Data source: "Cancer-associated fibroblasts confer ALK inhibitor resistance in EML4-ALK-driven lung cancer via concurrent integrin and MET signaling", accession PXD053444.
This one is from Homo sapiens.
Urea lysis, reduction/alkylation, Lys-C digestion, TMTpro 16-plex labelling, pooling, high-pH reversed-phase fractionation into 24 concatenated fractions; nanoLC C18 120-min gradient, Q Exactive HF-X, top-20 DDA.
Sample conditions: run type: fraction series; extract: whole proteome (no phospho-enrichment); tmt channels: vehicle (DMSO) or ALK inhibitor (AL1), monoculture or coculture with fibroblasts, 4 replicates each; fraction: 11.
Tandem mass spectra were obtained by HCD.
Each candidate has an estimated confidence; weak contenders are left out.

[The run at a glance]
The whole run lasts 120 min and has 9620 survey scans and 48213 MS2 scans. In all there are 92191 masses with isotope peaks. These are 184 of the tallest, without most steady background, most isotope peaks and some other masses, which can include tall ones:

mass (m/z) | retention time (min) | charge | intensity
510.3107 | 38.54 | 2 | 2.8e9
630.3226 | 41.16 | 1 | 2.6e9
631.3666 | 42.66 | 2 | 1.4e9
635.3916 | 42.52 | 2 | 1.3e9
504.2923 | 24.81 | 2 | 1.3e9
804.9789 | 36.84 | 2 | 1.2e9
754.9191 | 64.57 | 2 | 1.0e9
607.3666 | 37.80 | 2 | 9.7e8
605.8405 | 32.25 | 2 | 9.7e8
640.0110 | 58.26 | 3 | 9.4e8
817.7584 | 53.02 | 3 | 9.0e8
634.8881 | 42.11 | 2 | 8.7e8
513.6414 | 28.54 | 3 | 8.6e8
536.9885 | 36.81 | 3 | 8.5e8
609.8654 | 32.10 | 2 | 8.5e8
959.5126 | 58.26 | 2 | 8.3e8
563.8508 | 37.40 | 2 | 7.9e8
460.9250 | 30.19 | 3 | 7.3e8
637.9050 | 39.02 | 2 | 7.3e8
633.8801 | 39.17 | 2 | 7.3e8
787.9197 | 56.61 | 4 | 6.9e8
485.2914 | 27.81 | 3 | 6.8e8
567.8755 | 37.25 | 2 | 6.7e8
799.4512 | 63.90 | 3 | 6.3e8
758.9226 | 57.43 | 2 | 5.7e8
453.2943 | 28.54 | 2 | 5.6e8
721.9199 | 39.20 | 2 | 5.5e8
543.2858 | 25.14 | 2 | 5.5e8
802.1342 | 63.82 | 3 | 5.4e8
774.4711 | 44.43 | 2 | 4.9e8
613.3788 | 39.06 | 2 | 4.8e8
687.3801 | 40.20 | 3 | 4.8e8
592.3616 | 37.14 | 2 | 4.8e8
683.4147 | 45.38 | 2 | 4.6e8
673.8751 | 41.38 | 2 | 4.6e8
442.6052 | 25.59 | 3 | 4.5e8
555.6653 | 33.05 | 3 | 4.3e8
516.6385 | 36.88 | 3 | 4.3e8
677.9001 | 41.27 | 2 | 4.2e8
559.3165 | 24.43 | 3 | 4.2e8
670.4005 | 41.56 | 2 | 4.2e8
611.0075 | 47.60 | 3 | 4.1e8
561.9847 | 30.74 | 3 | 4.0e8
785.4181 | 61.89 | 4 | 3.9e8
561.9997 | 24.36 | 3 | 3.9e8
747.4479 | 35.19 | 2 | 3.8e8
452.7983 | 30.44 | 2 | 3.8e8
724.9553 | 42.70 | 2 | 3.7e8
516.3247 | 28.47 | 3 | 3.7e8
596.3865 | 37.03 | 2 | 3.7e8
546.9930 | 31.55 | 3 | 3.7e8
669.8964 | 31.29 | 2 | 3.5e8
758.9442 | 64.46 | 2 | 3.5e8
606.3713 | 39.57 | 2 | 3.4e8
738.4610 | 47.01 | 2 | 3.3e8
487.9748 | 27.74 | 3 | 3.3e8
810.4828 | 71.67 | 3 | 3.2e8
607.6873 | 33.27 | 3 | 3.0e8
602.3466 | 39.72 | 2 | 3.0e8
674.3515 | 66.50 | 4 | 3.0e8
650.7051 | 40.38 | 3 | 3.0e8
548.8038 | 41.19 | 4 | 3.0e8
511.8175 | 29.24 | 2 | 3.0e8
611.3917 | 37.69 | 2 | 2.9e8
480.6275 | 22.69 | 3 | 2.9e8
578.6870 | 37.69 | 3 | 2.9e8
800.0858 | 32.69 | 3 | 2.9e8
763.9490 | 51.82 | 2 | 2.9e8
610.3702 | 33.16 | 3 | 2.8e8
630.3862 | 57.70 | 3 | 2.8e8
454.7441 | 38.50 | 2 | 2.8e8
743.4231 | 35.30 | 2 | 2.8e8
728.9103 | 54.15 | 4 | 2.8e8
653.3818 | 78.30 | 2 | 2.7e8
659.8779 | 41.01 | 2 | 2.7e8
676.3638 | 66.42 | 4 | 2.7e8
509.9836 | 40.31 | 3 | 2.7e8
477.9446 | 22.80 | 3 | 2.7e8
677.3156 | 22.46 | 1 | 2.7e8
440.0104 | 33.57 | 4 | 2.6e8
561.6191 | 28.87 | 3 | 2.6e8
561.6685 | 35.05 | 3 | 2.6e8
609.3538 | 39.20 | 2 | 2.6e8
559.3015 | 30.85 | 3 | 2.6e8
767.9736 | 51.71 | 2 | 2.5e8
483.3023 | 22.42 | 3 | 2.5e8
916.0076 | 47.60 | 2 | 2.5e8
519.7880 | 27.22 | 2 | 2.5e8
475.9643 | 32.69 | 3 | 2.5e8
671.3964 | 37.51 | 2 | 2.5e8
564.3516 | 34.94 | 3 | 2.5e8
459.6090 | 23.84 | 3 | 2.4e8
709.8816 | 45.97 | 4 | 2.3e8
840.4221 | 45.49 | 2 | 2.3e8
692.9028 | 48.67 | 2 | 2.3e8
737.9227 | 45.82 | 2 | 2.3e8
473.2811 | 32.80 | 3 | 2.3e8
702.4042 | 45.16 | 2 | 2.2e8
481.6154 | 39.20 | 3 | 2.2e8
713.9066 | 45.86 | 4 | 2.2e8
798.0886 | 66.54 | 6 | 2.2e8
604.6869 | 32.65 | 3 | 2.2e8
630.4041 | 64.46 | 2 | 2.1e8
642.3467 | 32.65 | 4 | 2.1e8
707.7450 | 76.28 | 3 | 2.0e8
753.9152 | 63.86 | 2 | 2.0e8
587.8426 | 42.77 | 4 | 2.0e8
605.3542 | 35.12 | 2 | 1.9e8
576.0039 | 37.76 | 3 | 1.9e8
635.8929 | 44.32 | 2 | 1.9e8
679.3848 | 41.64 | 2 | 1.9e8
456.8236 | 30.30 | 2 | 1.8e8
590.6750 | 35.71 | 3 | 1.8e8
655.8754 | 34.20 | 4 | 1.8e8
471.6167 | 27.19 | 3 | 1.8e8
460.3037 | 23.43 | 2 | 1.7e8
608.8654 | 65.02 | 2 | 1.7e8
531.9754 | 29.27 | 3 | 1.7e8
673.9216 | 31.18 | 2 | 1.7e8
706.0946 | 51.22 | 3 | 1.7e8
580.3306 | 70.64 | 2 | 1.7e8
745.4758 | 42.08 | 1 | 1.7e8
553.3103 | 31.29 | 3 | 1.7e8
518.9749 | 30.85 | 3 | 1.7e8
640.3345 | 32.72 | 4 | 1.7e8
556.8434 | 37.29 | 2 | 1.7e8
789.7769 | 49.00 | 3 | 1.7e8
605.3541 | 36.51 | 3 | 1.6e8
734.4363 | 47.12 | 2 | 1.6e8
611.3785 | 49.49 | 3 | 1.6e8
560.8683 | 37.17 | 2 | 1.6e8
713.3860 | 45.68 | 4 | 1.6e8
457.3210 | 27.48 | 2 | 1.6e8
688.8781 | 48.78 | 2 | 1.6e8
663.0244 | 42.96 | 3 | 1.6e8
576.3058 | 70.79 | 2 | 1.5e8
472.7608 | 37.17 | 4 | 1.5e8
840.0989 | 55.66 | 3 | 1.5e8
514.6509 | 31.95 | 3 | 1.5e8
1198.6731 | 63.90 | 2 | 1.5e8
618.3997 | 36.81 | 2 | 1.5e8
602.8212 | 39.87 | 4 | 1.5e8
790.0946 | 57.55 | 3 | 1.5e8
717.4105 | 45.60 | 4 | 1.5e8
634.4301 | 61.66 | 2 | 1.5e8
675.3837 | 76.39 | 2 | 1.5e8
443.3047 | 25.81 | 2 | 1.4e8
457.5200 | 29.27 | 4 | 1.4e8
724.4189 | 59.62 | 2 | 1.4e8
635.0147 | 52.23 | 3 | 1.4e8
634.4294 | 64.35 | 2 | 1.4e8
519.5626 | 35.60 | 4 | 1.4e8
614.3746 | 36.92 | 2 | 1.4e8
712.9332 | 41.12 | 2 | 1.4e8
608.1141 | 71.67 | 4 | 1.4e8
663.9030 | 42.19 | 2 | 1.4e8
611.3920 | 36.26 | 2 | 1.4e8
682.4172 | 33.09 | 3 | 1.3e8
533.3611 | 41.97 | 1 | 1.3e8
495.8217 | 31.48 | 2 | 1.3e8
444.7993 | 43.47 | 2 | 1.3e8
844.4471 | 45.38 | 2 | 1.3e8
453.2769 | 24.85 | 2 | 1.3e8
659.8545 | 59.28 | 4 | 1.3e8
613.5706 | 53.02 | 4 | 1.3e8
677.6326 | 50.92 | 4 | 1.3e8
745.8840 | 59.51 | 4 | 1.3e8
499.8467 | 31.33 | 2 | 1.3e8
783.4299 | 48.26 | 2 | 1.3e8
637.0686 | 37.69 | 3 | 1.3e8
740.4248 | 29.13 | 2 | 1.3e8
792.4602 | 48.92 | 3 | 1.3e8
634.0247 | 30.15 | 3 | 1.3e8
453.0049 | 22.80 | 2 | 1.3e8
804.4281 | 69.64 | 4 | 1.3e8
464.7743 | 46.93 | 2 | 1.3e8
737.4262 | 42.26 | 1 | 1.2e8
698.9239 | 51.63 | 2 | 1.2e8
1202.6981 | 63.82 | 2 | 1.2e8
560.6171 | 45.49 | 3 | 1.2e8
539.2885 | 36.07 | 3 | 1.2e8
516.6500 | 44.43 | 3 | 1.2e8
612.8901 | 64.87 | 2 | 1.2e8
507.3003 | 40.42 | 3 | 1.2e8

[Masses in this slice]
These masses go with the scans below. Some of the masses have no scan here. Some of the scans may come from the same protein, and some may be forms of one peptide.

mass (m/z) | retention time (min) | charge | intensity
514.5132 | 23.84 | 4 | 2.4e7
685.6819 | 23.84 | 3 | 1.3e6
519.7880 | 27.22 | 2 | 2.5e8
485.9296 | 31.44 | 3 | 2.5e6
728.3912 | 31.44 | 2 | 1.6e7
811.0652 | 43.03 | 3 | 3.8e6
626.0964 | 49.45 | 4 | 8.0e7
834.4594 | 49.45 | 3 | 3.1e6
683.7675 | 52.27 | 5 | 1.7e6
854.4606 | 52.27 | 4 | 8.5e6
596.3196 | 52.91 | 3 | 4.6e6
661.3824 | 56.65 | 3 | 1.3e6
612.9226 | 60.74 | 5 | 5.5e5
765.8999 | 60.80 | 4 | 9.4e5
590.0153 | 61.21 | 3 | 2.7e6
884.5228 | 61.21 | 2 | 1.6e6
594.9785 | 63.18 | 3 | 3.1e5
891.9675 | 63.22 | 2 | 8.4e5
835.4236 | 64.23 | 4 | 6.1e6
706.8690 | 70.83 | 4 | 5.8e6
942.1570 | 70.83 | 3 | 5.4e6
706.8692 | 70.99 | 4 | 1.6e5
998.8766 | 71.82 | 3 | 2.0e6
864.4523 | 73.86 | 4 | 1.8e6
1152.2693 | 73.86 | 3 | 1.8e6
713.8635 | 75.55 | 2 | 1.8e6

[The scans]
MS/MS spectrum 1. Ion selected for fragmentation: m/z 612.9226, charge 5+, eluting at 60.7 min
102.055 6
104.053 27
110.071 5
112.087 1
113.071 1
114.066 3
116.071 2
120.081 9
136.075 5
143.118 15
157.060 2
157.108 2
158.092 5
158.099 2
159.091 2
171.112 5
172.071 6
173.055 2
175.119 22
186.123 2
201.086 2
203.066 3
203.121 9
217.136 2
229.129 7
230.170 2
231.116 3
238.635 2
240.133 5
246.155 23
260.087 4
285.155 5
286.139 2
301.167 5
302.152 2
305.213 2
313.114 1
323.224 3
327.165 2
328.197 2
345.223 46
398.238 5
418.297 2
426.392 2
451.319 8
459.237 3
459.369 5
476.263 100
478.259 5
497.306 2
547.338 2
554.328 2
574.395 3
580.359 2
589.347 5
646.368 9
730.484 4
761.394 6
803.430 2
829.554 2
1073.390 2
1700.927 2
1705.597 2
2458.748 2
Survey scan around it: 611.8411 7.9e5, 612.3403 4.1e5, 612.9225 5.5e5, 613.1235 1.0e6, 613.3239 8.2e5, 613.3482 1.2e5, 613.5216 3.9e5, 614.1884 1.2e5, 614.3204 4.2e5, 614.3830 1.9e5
Proposed sequence: [TMTpro]-IENHEGVRRFDEILEASDGIMVAR, 90%
Source protein: Pyruvate kinase PKM (PKM, P14618)
Assigned peaks: 175.119 [y1], 246.155 [y2], 345.223 [y3], 476.263 [y4], 238.635 [y4++], 589.347 [y5], 646.368 [y6], 761.394 [y7], 418.297 [b1], 547.338 [b2], 157.108 [y1-H2O], 158.092 [y1-NH3], 229.129 [y2-NH3], 328.197 [y3-NH3], 459.237 [y4-NH3], 143.118 [GI-CO internal], 171.112 [GI internal], 173.055 [DG internal], 201.086 [EA internal], 203.066 [SD internal], 203.121 [MV-CO internal], 231.116 [MV internal], 260.087 [SDG internal], 286.139 [EGV internal], 302.152 [GIM internal], 102.055 [immonium E], 104.053 [immonium M], 110.071 [immonium H], 112.087 [immonium R-NH3], 120.081 [immonium F], 305.213 [tag ion]

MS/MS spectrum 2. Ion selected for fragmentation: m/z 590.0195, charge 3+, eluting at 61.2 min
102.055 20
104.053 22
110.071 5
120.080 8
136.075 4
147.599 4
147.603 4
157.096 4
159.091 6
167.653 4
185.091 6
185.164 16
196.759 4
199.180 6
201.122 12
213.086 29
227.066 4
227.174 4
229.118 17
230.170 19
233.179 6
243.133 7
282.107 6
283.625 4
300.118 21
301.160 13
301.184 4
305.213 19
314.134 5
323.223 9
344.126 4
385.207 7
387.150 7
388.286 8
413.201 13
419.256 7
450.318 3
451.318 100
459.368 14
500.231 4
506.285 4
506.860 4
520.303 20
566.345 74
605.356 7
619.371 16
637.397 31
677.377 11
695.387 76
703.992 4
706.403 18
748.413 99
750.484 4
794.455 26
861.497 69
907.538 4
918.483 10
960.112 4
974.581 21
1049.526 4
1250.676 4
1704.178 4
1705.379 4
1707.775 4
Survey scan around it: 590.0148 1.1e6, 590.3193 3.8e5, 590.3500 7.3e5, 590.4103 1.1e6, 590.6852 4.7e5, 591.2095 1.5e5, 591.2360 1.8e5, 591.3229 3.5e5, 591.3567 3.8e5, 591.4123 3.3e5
Proposed sequence: [TMTpro]-NTVELLVEDK[TMTpro], 90%
Source protein: Filamin-B (FLNB, O75369)
Assigned peaks: 451.318 [y1], 566.345 [y2], 695.387 [y3], 794.455 [y4], 907.538 [y5], 419.256 [b1], 520.303 [b2], 619.371 [b3], 748.413 [b4], 861.497 [b5], 974.581 [b6], 677.377 [y3-H2O], 199.180 [LL-CO internal], 201.122 [TV internal], 227.174 [LL internal], 229.118 [VE internal], 243.133 [EL internal], 102.055 [immonium E], 305.213 [tag ion]

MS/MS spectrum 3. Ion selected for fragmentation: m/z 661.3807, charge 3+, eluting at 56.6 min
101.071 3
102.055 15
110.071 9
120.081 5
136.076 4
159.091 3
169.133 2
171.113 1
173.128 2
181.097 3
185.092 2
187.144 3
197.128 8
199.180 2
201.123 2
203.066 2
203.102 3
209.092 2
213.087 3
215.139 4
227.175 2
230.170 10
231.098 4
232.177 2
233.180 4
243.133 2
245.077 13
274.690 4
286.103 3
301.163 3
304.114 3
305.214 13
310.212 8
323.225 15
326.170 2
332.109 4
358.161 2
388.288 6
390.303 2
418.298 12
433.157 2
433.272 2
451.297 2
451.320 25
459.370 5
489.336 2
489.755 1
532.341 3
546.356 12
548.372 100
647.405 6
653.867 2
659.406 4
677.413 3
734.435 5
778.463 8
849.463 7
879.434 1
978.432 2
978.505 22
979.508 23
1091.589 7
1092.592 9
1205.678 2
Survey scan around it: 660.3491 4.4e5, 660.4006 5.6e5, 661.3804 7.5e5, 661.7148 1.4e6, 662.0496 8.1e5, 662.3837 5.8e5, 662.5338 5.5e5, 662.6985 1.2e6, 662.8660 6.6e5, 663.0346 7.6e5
Proposed sequence: [TMTpro]-LQTSDELLTEPK[TMTpro], 99%
Source protein: RAD50-interacting protein 1 (RINT1, Q6NUQ1)
Assigned peaks: 451.320 [y1], 548.372 [y2], 274.690 [y2++], 677.413 [y3], 778.463 [y4], 418.298 [b1], 546.356 [b2], 647.405 [b3], 734.435 [b4], 849.463 [b5], 978.505 [b6], 1091.589 [b7], 659.406 [y3-H2O], 390.303 [a1], 187.144 [LT-CO internal], 197.128 [LT-H2O internal], 199.180 [LL-CO internal], 203.066 [SD internal], 203.102 [TE-CO internal], 213.087 [TE-H2O internal], 215.139 [LT internal], 227.175 [LL internal], 231.098 [TE internal], 243.133 [EL internal], 245.077 [DE internal], 286.103 [TSD-H2O internal], 304.114 [TSD internal], 332.109 [SDE internal], 358.161 [DEL internal], 433.157 [TSDE internal], 101.071 [immonium Q], 102.055 [immonium E], 305.214 [tag ion], 979.508 [b6 iso1], 1092.592 [b7 iso1]

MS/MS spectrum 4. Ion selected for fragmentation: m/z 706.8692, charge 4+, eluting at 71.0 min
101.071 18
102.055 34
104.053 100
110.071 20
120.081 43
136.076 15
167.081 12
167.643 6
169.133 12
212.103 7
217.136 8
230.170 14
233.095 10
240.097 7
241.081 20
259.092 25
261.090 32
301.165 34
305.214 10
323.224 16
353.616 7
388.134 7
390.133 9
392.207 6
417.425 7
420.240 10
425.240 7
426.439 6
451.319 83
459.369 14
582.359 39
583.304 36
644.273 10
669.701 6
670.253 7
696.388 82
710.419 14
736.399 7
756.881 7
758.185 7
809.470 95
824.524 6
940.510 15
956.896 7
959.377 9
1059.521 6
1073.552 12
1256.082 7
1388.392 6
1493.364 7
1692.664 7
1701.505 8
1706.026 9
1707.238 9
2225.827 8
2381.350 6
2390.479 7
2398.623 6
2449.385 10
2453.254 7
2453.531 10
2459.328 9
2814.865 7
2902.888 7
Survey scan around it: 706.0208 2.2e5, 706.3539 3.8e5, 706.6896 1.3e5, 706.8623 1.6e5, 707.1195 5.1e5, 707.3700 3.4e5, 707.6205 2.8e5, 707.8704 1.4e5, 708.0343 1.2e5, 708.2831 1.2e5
Proposed sequence: [TMTpro]-DYLLMEEEFIRNQEQMK[TMTpro], 99%
Source protein: 26S proteasome regulatory subunit 4 (PSMC1, P62191)
Assigned peaks: 451.319 [y1], 582.359 [y2], 710.419 [y3], 420.240 [b1], 583.304 [b2], 696.388 [b3], 809.470 [b4], 940.510 [b5], 233.095 [ME-CO internal], 241.081 [EE-H2O internal], 259.092 [EE internal], 261.090 [ME internal], 388.134 [EEE internal], 390.133 [MEE internal], 101.071 [immonium Q], 102.055 [immonium E], 104.053 [immonium M], 120.081 [immonium F], 136.076 [immonium Y], 305.214 [tag ion]

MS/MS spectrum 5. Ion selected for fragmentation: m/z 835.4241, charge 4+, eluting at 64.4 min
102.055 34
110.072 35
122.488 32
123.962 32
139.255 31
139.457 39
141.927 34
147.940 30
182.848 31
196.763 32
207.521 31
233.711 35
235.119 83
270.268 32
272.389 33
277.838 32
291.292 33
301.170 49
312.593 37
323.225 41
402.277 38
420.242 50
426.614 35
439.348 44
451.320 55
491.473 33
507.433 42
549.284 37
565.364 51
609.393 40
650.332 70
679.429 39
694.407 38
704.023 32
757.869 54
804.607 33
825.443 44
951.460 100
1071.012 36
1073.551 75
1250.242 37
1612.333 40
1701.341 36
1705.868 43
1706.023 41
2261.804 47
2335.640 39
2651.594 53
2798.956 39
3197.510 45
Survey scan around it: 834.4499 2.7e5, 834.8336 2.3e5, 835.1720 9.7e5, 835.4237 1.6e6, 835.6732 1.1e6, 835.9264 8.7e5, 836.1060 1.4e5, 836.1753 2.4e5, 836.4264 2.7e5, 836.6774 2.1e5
Proposed sequence: [TMTpro]-DETVSDC[Carbamidomethyl]SPHIANIGRLVEDMENK[TMTpro] picked at isotope +1, 90%
Source protein: F-actin-capping protein subunit beta (CAPZB, P47756)
Assigned peaks: 451.320 [y1], 565.364 [y2], 694.407 [y3], 825.443 [y4], 420.242 [b1], 549.284 [b2], 650.332 [b3], 951.460 [b6], 102.055 [immonium E], 110.072 [immonium H]

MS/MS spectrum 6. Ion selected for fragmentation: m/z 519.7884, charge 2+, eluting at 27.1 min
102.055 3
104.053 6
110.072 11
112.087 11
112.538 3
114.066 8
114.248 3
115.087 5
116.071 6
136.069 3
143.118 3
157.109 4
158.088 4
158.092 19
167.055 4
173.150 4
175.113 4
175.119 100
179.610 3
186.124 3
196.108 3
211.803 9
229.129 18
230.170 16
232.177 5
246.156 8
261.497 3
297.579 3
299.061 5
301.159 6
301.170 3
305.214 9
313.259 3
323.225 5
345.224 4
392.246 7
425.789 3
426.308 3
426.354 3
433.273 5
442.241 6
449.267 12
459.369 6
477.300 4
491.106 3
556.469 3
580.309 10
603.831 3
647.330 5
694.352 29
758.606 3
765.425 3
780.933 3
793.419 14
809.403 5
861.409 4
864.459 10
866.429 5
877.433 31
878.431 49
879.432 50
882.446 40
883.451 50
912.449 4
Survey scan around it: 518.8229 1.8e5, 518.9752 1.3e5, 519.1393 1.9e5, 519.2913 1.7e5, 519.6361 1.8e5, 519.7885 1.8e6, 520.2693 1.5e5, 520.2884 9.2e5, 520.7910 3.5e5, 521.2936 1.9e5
Proposed sequence: [TMTpro]-SGMNVAR, 99%
Source protein: Pyruvate kinase PKM (PKM, P14618)
Assigned peaks: 175.119 [y1], 246.156 [y2], 345.224 [y3], 647.330 [y6], 392.246 [b1], 449.267 [b2], 580.309 [b3], 694.352 [b4], 793.419 [b5], 864.459 [b6], 157.109 [y1-H2O], 158.092 [y1-NH3], 229.129 [y2-NH3], 442.241 [y4-NH3], 765.425 [a5], 104.053 [immonium M], 112.087 [immonium R-NH3], 305.214 [tag ion]

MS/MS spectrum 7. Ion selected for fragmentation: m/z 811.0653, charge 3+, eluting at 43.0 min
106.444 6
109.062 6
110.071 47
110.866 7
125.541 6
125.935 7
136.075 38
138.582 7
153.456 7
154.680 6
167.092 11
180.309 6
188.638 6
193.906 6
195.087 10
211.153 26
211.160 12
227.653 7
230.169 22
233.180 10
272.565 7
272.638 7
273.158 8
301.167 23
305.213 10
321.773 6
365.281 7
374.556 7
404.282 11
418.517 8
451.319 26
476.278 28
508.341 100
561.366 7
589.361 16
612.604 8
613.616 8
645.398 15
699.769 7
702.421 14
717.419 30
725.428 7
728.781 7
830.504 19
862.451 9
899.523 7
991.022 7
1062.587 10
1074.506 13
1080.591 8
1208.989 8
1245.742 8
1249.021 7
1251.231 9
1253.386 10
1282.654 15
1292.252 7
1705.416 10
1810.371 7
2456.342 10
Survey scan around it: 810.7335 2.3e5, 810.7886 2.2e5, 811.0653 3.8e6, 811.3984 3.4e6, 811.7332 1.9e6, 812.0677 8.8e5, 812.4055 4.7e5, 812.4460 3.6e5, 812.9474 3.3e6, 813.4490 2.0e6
Proposed sequence: [TMTpro]-GNIQLSYSDGDDC[Carbamidomethyl]GHGK[TMTpro], 99%
Source protein: Cation-independent mannose-6-phosphate receptor (IGF2R, P11717)
Assigned peaks: 451.319 [y1], 508.341 [y2], 645.398 [y3], 702.421 [y4], 862.451 [y5], 476.278 [b2], 589.361 [b3], 717.419 [b4], 830.504 [b5], 1080.591 [b7], 1282.654 [b9], 899.523 [b6-H2O], 1062.587 [b7-H2O], 561.366 [a3], 167.092 [GH-CO internal], 195.087 [GH internal], 110.071 [immonium H], 136.075 [immonium Y], 305.213 [tag ion]

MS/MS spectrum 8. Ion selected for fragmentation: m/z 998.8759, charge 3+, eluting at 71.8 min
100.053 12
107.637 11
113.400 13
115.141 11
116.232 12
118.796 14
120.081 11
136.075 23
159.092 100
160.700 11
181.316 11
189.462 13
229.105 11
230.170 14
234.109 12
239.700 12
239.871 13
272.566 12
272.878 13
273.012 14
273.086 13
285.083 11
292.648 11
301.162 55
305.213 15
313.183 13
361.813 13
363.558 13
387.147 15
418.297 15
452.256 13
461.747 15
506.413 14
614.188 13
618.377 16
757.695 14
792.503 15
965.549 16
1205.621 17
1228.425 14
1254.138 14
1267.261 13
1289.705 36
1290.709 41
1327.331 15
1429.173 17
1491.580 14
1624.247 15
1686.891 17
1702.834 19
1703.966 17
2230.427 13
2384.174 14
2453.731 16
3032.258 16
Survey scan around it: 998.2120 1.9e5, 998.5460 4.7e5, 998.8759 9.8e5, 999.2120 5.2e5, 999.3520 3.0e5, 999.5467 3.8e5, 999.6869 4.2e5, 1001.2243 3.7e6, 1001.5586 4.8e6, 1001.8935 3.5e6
Proposed sequence: [TMTpro]-LAEVTEEEWLSIPEVGDARNK[TMTpro] picked at isotope +1, 80%
Source protein: Pre-mRNA-processing factor 6 (PRPF6, O94906), if the peptide is right
Assigned peaks: 792.503 [y4], 1289.705 [y9], 418.297 [b1], 618.377 [b3], 1205.621 [b8], 1686.891 [b12-H2O], 159.092 [immonium W], 305.213 [tag ion], 1290.709 [y9 iso1]

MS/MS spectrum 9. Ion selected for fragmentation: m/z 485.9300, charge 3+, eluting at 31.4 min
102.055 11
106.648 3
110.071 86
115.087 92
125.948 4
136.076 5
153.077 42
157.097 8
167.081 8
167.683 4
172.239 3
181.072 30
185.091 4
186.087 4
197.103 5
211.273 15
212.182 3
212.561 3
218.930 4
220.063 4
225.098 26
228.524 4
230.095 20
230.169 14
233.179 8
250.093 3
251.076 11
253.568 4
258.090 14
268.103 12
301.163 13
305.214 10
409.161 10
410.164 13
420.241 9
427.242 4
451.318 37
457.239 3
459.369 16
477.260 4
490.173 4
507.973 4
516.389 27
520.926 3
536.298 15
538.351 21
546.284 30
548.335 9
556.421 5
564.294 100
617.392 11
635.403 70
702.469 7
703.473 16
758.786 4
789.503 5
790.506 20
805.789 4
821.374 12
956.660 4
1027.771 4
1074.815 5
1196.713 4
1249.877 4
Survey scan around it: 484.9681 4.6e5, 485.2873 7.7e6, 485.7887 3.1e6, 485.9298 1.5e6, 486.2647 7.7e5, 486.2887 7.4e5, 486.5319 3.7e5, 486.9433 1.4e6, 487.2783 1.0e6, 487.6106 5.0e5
Proposed sequence: [TMTpro]-DGSPC[Carbamidomethyl]PSK[TMTpro], 99%
Source protein: Cation-independent mannose-6-phosphate receptor (IGF2R, P11717)
Assigned peaks: 451.318 [y1], 538.351 [y2], 635.403 [y3], 420.241 [b1], 477.260 [b2], 564.294 [b3], 821.374 [b5], 617.392 [y3-H2O], 546.284 [b3-H2O], 536.298 [a3], 305.214 [tag ion]

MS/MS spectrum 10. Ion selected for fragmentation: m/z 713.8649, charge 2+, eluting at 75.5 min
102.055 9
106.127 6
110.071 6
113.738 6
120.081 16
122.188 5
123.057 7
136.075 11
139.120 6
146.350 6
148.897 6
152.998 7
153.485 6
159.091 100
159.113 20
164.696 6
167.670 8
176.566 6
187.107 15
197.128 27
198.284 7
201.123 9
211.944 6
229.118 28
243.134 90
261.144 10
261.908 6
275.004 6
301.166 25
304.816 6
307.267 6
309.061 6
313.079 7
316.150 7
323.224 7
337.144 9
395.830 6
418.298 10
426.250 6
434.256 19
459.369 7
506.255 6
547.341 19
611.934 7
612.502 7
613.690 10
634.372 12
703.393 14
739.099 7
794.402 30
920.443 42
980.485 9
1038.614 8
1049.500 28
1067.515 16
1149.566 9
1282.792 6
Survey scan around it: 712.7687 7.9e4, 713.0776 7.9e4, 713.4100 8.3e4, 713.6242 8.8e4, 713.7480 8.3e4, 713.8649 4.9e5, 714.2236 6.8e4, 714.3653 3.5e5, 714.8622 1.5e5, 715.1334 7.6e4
Proposed sequence: [TMTpro]-EISC[Carbamidomethyl]WSVEL, 99%
Source protein: Inter-alpha-trypsin inhibitor heavy chain H4 (ITIH4, Q3T052, Bos taurus), a common contaminant
Assigned peaks: 261.144 [y2], 434.256 [b1], 547.341 [b2], 634.372 [b3], 794.402 [b4], 980.485 [b5], 1067.515 [b6], 243.134 [y2-H2O], 1049.500 [b6-H2O], 159.113 [SV-CO internal], 187.107 [SV internal], 201.123 [IS internal], 229.118 [VE internal], 316.150 [SVE internal], 102.055 [immonium E], 159.091 [immonium W]

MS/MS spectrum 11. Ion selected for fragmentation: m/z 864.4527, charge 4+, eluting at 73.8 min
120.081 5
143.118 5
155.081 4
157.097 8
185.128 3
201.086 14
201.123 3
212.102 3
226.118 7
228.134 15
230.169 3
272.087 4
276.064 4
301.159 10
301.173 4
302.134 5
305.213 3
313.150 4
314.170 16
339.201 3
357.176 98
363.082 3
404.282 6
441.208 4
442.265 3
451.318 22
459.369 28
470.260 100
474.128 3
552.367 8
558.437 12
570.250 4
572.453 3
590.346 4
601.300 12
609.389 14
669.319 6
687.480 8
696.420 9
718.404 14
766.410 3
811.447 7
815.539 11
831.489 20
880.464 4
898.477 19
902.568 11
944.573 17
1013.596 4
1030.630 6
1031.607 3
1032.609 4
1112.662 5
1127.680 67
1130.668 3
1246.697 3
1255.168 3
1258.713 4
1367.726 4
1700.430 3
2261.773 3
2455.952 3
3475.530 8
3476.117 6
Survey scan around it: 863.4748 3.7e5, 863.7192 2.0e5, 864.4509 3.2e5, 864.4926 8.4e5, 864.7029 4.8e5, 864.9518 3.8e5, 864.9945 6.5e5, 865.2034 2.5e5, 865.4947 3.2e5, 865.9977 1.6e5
Proposed sequence: [TMTpro]-VGEAGLLSVDC[Carbamidomethyl]SEAGPGALGLEAVSDSGTK[TMTpro], 90%
Source protein: Filamin-B (FLNB, O75369)
Assigned peaks: 451.318 [y1], 552.367 [y2], 609.389 [y3], 696.420 [y4], 811.447 [y5], 898.477 [y6], 1367.726 [y11], 404.282 [b1], 590.346 [b3], 718.404 [b5], 831.489 [b6], 944.573 [b7], 1031.607 [b8], 1130.668 [b9], 880.464 [y6-H2O], 1013.596 [b8-H2O], 1112.662 [b9-H2O], 212.102 [GPG internal], 226.118 [AGP internal], 302.134 [SVD internal], 314.170 [LEA internal], 339.201 [PGAL internal], 305.213 [tag ion], 1032.609 [b8 iso1]

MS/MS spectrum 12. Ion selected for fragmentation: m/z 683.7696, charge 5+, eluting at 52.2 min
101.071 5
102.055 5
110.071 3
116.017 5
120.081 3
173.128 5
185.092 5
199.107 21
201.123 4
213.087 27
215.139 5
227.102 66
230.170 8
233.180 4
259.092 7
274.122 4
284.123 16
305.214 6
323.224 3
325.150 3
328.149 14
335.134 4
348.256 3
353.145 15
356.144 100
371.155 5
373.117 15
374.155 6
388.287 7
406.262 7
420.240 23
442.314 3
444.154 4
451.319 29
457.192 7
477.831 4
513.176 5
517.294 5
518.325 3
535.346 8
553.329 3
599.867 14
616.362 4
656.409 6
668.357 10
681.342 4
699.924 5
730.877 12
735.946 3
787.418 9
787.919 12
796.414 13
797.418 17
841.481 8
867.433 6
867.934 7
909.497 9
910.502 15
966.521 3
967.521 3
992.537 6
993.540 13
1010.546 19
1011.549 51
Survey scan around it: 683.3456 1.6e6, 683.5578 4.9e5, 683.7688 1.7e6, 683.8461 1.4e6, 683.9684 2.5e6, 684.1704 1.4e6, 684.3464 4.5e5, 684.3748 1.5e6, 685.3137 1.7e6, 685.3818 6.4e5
Proposed sequence: [TMTpro]-DPVQC[Carbamidomethyl]SRDVVIC[Carbamidomethyl]PDASLEDAK[TMTpro]K[TMTpro], 99%
Source protein: Parkinson disease protein 7 (PARK7, Q99497)
Assigned peaks: 451.319 [y1], 442.314 [y2++], 477.831 [y3++], 535.346 [y4++], 599.867 [y5++], 656.409 [y6++], 699.924 [y7++], 841.481 [y10++], 420.240 [b1], 517.294 [b2], 616.362 [b3], 681.342 [b9++], 730.877 [b10++], 787.418 [b11++], 867.433 [b12++], 101.071 [immonium Q], 102.055 [immonium E], 305.214 [tag ion], 787.919 [b11++ iso1], 867.934 [b12++ iso1]

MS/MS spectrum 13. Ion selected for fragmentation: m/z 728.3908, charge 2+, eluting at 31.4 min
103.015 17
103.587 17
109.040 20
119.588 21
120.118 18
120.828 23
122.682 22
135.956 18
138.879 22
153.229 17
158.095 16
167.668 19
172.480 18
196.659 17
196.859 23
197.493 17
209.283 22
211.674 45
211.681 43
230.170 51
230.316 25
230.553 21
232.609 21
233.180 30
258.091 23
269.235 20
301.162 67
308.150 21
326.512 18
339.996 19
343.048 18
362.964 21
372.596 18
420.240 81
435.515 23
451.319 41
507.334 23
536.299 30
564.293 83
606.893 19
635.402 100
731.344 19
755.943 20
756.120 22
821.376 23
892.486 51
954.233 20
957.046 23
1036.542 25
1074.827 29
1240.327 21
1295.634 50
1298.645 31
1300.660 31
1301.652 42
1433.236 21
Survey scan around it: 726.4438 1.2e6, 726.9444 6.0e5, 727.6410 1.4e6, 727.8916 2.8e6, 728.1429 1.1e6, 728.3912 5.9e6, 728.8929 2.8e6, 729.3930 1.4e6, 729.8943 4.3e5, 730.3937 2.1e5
The same neutral mass as scan 9, in a different charge state and at about the same time. The peaks in common include scan 9's b1, b3, b5, y1 and y3.
Proposed sequence: [TMTpro]-DGSPC[Carbamidomethyl]PSK[TMTpro], 90%
Source protein: Cation-independent mannose-6-phosphate receptor (IGF2R, P11717)
Assigned peaks: 451.319 [y1], 635.402 [y3], 892.486 [y5], 1036.542 [y7], 420.240 [b1], 564.293 [b3], 821.376 [b5], 536.299 [a3]

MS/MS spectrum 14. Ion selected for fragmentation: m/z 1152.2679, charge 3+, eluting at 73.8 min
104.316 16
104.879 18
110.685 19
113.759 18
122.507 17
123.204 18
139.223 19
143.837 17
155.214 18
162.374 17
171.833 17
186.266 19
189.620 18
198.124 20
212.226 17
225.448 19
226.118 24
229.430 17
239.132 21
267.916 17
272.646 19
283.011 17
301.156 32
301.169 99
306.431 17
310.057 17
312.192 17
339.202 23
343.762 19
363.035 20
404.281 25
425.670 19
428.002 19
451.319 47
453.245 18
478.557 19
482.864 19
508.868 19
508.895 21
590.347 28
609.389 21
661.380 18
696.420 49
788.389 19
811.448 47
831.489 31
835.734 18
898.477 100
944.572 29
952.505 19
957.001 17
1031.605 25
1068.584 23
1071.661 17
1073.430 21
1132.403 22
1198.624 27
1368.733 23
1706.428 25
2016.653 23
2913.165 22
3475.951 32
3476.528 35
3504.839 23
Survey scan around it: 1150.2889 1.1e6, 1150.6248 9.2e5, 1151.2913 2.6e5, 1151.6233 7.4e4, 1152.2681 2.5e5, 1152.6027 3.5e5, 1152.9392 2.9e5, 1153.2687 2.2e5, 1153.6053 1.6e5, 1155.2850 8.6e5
Same neutral mass as scan 11, at another charge and at about the same time. Recurring here: that scan's b6, b7, b8, y1, y3, y4, y5 and y6.
Proposed sequence: [TMTpro]-VGEAGLLSVDC[Carbamidomethyl]SEAGPGALGLEAVSDSGTK[TMTpro], 90%
Source protein: Filamin-B (FLNB, O75369)
Assigned peaks: 451.319 [y1], 609.389 [y3], 696.420 [y4], 811.448 [y5], 898.477 [y6], 1068.584 [y8], 404.281 [b1], 590.347 [b3], 661.380 [b4], 831.489 [b6], 944.572 [b7], 1031.605 [b8], 226.118 [AGP internal], 339.202 [PGAL internal]

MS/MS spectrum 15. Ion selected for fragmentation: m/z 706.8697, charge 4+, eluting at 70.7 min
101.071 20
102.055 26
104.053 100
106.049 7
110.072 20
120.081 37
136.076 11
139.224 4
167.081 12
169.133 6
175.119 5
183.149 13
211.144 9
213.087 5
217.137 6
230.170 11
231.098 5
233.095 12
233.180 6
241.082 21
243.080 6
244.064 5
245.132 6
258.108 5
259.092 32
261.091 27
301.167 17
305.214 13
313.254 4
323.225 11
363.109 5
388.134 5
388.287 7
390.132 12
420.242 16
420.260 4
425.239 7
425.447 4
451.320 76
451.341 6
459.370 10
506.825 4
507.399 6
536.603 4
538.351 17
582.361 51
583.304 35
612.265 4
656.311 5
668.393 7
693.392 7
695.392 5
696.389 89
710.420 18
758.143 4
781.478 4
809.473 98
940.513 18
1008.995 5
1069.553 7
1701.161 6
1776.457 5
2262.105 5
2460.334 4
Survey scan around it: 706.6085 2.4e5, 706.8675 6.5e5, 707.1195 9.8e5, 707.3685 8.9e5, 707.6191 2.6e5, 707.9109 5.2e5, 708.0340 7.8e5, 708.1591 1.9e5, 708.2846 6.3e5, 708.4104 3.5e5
Same precursor as scan 4 and at about the same time. Shared peaks include scan 4's b1, b2, b3, b4, b5, y1, y2 and y3.
Proposed sequence: [TMTpro]-DYLLMEEEFIRNQEQMK[TMTpro], 99%
Source protein: 26S proteasome regulatory subunit 4 (PSMC1, P62191)
Assigned peaks: 451.320 [y1], 582.361 [y2], 710.420 [y3], 420.242 [b1], 583.304 [b2], 696.389 [b3], 809.473 [b4], 940.513 [b5], 1069.553 [b6], 693.392 [y3-NH3], 668.393 [a3], 781.478 [a4], 217.137 [LM-CO internal], 231.098 [EE-CO internal], 233.095 [ME-CO internal], 241.082 [EE-H2O internal], 243.080 [ME-H2O internal], 245.132 [LM internal], 258.108 [QE internal], 259.092 [EE internal], 261.091 [ME internal], 388.134 [EEE internal], 390.132 [MEE internal], 101.071 [immonium Q], 102.055 [immonium E], 104.053 [immonium M], 120.081 [immonium F], 136.076 [immonium Y], 305.214 [tag ion]

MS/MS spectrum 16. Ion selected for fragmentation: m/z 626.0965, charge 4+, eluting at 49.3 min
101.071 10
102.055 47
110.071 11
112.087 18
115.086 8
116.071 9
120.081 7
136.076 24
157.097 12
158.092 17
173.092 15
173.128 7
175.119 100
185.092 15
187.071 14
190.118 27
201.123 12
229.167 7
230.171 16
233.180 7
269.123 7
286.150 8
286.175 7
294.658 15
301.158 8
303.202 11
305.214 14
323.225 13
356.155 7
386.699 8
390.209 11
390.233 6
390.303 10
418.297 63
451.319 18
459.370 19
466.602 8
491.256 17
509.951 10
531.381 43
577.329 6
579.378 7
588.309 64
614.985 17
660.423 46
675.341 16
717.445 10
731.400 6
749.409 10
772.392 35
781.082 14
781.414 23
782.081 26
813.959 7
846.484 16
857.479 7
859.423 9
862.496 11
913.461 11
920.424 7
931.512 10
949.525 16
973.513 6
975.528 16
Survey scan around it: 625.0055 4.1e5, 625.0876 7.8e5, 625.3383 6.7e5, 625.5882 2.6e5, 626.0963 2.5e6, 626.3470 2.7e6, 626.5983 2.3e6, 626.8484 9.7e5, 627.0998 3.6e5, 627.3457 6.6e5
Proposed sequence: [TMTpro]-LLEGEEERLRLSPSPTSQR, 99%
Source protein: Prelamin-A/C (LMNA, P02545)
Assigned peaks: 175.119 [y1], 390.209 [y3], 491.256 [y4], 588.309 [y5], 294.658 [y5++], 675.341 [y6], 772.392 [y7], 386.699 [y7++], 859.423 [y8], 466.602 [y12+++], 418.297 [b1], 531.381 [b2], 660.423 [b3], 717.445 [b4], 846.484 [b5], 975.528 [b6], 577.329 [b12+++], 158.092 [y1-NH3], 286.150 [y2-NH3], 390.303 [a1], 157.097 [SP-CO internal], 173.128 [LS-CO internal], 185.092 [SP internal], 187.071 [EG internal], 201.123 [LS internal], 101.071 [immonium Q], 102.055 [immonium E], 112.087 [immonium R-NH3], 305.214 [tag ion]

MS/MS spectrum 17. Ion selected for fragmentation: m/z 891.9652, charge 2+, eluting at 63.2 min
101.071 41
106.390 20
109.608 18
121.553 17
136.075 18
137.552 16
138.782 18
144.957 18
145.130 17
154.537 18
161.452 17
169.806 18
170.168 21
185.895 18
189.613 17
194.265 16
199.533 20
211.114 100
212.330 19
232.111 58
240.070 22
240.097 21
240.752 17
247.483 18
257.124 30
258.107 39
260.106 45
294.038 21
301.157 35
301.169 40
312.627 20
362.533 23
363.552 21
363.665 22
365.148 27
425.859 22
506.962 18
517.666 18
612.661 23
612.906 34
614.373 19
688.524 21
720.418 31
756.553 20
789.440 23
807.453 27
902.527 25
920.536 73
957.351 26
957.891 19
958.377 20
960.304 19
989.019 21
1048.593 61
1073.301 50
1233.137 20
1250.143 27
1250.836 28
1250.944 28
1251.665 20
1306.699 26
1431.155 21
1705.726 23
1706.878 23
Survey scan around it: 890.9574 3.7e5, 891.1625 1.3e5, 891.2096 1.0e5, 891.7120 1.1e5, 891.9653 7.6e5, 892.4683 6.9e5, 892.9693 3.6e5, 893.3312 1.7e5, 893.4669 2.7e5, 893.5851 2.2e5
Proposed sequence: [TMTpro]-LSQSSIQQELC[Carbamidomethyl]VS, 90%
Source protein: Zinc finger CCCH domain-containing protein 13 (ZC3H13, Q5T200)
Assigned peaks: 365.148 [y3], 720.418 [b4], 807.453 [b5], 920.536 [b6], 1048.593 [b7], 789.440 [b5-H2O], 902.527 [b6-H2O], 101.071 [immonium Q]

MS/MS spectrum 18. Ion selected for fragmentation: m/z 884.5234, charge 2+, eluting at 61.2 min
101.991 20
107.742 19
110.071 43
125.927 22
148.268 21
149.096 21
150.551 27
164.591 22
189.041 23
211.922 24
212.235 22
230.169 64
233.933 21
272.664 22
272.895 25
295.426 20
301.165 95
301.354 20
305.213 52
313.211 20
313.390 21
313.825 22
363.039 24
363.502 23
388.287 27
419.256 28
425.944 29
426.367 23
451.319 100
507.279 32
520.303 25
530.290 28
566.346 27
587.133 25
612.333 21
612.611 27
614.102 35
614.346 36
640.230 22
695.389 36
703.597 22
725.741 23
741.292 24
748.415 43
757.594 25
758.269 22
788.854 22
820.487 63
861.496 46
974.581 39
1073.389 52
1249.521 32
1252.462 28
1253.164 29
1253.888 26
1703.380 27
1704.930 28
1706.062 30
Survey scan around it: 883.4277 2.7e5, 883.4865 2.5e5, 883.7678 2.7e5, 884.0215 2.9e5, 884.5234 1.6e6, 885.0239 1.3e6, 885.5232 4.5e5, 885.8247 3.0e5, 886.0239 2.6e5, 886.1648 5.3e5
The same neutral mass as scan 2, at another charge and at about the same time. The peaks in common include scan 2's b1, b2, b4, b5, b6, y1, y2 and y3.
Proposed sequence: [TMTpro]-NTVELLVEDK[TMTpro], 99%
Source protein: Filamin-B (FLNB, O75369)
Assigned peaks: 451.319 [y1], 566.346 [y2], 695.389 [y3], 419.256 [b1], 520.303 [b2], 748.415 [b4], 861.496 [b5], 974.581 [b6], 305.213 [tag ion]

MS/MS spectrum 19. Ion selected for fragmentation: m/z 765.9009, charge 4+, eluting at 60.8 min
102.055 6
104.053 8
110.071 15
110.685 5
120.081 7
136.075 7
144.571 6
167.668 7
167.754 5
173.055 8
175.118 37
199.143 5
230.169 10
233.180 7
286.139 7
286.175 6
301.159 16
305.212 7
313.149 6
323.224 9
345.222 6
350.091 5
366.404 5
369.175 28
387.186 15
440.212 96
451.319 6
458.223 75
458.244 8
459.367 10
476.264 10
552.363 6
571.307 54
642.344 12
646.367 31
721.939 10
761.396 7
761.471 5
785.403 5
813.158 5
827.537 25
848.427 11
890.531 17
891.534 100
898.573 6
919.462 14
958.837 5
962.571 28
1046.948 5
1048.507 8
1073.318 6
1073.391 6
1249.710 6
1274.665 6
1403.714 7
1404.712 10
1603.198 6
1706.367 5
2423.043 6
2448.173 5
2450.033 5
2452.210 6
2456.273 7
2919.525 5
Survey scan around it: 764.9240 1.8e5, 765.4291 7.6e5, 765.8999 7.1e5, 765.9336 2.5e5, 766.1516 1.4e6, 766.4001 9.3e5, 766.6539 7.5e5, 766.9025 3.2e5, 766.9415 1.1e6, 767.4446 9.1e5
The same neutral mass as scan 1, in a different charge state and at about the same time. The peaks in common include that scan's y1, y3, y4, y6 and y7.
Proposed sequence: [TMTpro]-IENHEGVRRFDEILEASDGIMVAR, 90%
Source protein: Pyruvate kinase PKM (PKM, P14618)
Assigned peaks: 175.118 [y1], 345.222 [y3], 476.264 [y4], 646.367 [y6], 761.396 [y7], 848.427 [y8], 919.462 [y9], 1048.507 [y10], 1274.665 [y12], 1403.714 [y13], 102.055 [immonium E], 104.053 [immonium M], 110.071 [immonium H], 120.081 [immonium F], 305.212 [tag ion], 1404.712 [y13 iso1]

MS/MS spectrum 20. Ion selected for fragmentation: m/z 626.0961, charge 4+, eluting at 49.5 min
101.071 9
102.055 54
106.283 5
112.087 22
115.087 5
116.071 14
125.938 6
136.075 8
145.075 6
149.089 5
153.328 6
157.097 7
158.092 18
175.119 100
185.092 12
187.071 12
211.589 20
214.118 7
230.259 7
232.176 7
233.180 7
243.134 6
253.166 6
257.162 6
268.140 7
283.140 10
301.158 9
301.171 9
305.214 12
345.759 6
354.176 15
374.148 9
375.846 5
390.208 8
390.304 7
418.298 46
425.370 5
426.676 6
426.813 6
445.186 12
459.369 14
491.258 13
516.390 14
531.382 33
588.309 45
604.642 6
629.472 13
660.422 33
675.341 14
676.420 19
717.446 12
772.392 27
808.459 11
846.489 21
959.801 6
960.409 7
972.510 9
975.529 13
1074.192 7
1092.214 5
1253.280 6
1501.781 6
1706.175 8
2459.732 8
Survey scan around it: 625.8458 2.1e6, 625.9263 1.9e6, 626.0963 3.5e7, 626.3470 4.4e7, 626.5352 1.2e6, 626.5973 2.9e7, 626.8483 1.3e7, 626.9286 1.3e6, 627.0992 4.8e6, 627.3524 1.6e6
Same precursor as scan 16 and at about the same time. The peaks in common include that scan's b5, b6, y1, y3, y4, y5, y6 and y7.
Proposed sequence: [TMTpro]-LLEGEEERLRLSPSPTSQR, 99%
Source protein: Prelamin-A/C (LMNA, P02545)
Assigned peaks: 175.119 [y1], 390.208 [y3], 491.258 [y4], 588.309 [y5], 675.341 [y6], 772.392 [y7], 972.510 [y9], 418.298 [b1], 531.382 [b2], 660.422 [b3], 717.446 [b4], 846.489 [b5], 975.529 [b6], 158.092 [y1-NH3], 390.304 [a1], 157.097 [SP-CO internal], 185.092 [SP internal], 187.071 [EG internal], 243.134 [LE internal], 101.071 [immonium Q], 102.055 [immonium E], 112.087 [immonium R-NH3], 305.214 [tag ion]

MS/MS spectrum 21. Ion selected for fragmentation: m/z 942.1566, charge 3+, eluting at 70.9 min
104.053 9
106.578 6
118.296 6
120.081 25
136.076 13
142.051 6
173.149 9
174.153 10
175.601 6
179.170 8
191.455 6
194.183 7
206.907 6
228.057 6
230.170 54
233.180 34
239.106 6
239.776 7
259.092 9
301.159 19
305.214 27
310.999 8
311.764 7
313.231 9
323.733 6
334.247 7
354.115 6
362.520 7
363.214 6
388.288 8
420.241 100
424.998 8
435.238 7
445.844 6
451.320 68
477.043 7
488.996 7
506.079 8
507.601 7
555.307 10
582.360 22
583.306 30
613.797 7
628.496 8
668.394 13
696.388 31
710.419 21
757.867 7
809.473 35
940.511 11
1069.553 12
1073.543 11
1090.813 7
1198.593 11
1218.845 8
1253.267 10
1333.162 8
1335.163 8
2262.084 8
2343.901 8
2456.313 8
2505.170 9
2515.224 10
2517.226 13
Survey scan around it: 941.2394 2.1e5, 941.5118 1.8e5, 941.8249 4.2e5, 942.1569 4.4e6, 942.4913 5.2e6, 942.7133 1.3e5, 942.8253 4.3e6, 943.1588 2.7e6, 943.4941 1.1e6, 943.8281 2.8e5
The same neutral mass as scan 4, at another charge and at about the same time. Recurring here: that scan's b1, b2, b3, b4, b5, y1, y2 and y3.
Proposed sequence: [TMTpro]-DYLLMEEEFIRNQEQMK[TMTpro], 99%
Source protein: 26S proteasome regulatory subunit 4 (PSMC1, P62191)
Assigned peaks: 451.320 [y1], 582.360 [y2], 710.419 [y3], 420.241 [b1], 583.306 [b2], 696.388 [b3], 809.473 [b4], 940.511 [b5], 1069.553 [b6], 1198.593 [b7], 555.307 [a2], 668.394 [a3], 259.092 [EE internal], 104.053 [immonium M], 120.081 [immonium F], 136.076 [immonium Y], 305.214 [tag ion]

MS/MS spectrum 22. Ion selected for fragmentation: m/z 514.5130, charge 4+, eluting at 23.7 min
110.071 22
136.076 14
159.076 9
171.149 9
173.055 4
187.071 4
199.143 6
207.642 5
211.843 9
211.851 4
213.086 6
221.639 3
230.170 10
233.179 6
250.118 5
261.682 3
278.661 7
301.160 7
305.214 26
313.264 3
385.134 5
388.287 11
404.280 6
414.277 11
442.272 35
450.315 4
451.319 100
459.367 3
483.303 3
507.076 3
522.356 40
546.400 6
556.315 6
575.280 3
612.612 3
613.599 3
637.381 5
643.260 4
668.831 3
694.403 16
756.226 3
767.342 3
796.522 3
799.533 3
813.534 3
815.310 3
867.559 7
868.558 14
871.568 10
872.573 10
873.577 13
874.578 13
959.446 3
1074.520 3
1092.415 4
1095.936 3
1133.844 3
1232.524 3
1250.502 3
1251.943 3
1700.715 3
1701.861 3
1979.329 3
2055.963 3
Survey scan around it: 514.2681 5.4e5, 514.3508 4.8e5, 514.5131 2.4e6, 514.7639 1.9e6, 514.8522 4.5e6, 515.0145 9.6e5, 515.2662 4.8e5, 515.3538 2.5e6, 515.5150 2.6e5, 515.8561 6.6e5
Proposed sequence: [TMTpro]-HNYC[Carbamidomethyl]RNPDGDAK[TMTpro], 99%
Source protein: Tissue-type plasminogen activator (PLAT, P00750)
Assigned peaks: 451.319 [y1], 522.356 [y2], 261.682 [y2++], 637.381 [y3], 694.403 [y4], 668.831 [y9++], 442.272 [b1], 221.639 [b1++], 556.315 [b2], 278.661 [b2++], 575.280 [b6++], 767.342 [b10++], 414.277 [a1], 159.076 [DA-CO internal], 173.055 [DG internal], 187.071 [DA internal], 213.086 [PD internal], 385.134 [PDGD internal], 110.071 [immonium H], 136.076 [immonium Y], 305.214 [tag ion]

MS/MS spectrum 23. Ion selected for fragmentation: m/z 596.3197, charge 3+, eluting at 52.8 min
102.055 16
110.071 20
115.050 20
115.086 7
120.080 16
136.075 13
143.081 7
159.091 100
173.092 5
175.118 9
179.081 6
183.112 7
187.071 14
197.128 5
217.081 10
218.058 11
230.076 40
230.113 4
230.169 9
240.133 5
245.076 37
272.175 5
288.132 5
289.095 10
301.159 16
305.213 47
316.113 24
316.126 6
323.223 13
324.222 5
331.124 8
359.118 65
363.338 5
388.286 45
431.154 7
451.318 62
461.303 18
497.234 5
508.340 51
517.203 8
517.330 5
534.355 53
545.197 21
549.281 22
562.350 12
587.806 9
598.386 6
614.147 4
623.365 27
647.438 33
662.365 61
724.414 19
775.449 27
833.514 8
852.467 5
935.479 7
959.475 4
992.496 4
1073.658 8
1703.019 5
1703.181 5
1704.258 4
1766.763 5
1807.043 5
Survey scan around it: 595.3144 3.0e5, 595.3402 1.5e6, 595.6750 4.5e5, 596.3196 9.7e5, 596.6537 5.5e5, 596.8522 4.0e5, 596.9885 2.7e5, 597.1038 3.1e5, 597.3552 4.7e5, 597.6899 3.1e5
Proposed sequence: [TMTpro]-EDLLC[Carbamidomethyl]GATDGK[TMTpro], 99%
Source protein: Cation-independent mannose-6-phosphate receptor (IGF2R, P11717)
Assigned peaks: 451.318 [y1], 508.340 [y2], 623.365 [y3], 724.414 [y4], 852.467 [y6], 549.281 [b2], 662.365 [b3], 775.449 [b4], 935.479 [b5], 992.496 [b6], 230.113 [GAT internal], 289.095 [C[Carbamidomethyl]GA internal], 102.055 [immonium E], 305.213 [tag ion]

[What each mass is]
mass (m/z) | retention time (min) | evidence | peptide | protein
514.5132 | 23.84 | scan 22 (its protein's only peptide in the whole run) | [TMTpro]-HNYC[Carbamidomethyl]RNPDGDAK[TMTpro] | PLAT (rests on one peptide)
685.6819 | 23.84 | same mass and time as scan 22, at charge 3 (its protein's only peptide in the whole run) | [TMTpro]-HNYC[Carbamidomethyl]RNPDGDAK[TMTpro] | PLAT (rests on one peptide)
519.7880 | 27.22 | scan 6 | [TMTpro]-SGMNVAR | PKM
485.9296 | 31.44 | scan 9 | [TMTpro]-DGSPC[Carbamidomethyl]PSK[TMTpro] | IGF2R
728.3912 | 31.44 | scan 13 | [TMTpro]-DGSPC[Carbamidomethyl]PSK[TMTpro] | IGF2R
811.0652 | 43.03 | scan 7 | [TMTpro]-GNIQLSYSDGDDC[Carbamidomethyl]GHGK[TMTpro] | IGF2R
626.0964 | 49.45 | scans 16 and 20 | [TMTpro]-LLEGEEERLRLSPSPTSQR | LMNA
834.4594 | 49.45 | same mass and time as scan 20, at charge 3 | [TMTpro]-LLEGEEERLRLSPSPTSQR | LMNA
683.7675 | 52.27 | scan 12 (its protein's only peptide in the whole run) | [TMTpro]-DPVQC[Carbamidomethyl]SRDVVIC[Carbamidomethyl]PDASLEDAK[TMTpro]K[TMTpro] | PARK7 (rests on one peptide)
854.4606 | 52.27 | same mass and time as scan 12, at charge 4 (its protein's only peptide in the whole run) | [TMTpro]-DPVQC[Carbamidomethyl]SRDVVIC[Carbamidomethyl]PDASLEDAK[TMTpro]K[TMTpro] | PARK7 (rests on one peptide)
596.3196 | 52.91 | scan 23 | [TMTpro]-EDLLC[Carbamidomethyl]GATDGK[TMTpro] | IGF2R
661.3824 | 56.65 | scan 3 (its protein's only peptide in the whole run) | [TMTpro]-LQTSDELLTEPK[TMTpro] | RINT1 (rests on one peptide)
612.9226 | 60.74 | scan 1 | [TMTpro]-IENHEGVRRFDEILEASDGIMVAR | PKM
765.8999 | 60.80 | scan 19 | [TMTpro]-IENHEGVRRFDEILEASDGIMVAR | PKM
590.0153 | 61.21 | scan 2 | [TMTpro]-NTVELLVEDK[TMTpro] | FLNB
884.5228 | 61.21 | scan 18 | [TMTpro]-NTVELLVEDK[TMTpro] | FLNB
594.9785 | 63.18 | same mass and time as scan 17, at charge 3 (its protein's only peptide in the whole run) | [TMTpro]-LSQSSIQQELC[Carbamidomethyl]VS | ZC3H13 (rests on one peptide)
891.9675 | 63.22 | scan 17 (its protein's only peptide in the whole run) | [TMTpro]-LSQSSIQQELC[Carbamidomethyl]VS | ZC3H13 (rests on one peptide)
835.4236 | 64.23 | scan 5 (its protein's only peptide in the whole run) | [TMTpro]-DETVSDC[Carbamidomethyl]SPHIANIGRLVEDMENK[TMTpro] picked at isotope +1 | CAPZB (rests on one peptide)
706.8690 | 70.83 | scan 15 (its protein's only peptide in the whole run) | [TMTpro]-DYLLMEEEFIRNQEQMK[TMTpro] | PSMC1 (rests on one peptide)
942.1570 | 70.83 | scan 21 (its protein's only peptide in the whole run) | [TMTpro]-DYLLMEEEFIRNQEQMK[TMTpro] | PSMC1 (rests on one peptide)
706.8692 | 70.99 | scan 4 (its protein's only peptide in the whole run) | [TMTpro]-DYLLMEEEFIRNQEQMK[TMTpro] | PSMC1 (rests on one peptide)
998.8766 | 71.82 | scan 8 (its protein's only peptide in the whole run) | [TMTpro]-LAEVTEEEWLSIPEVGDARNK[TMTpro] picked at isotope +1 (uncertain) | PRPF6, if the peptide is right (rests on one peptide)
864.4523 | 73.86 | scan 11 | [TMTpro]-VGEAGLLSVDC[Carbamidomethyl]SEAGPGALGLEAVSDSGTK[TMTpro] | FLNB
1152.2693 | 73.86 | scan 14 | [TMTpro]-VGEAGLLSVDC[Carbamidomethyl]SEAGPGALGLEAVSDSGTK[TMTpro] | FLNB
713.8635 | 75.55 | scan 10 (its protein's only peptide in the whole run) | [TMTpro]-EISC[Carbamidomethyl]WSVEL | ITIH4 of Bos taurus, a contaminant (rests on one peptide)

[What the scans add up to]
- Scans 1, 6 and 19: 2 peptides of Pyruvate kinase PKM (PKM, P14618). These scans cover residues 67-73 and 271-294 of its 531 residues.
- Scans 2, 11, 14 and 18: 2 peptides of Filamin-B (FLNB, O75369). These scans cover residues 400-409 and 1148-1177 of its 2602 residues.
- Scans 7, 9, 13 and 23: 3 peptides of Cation-independent mannose-6-phosphate receptor (IGF2R, P11717). These scans cover residues 471-481, 560-576 and 1594-1601 of its 2491 residues.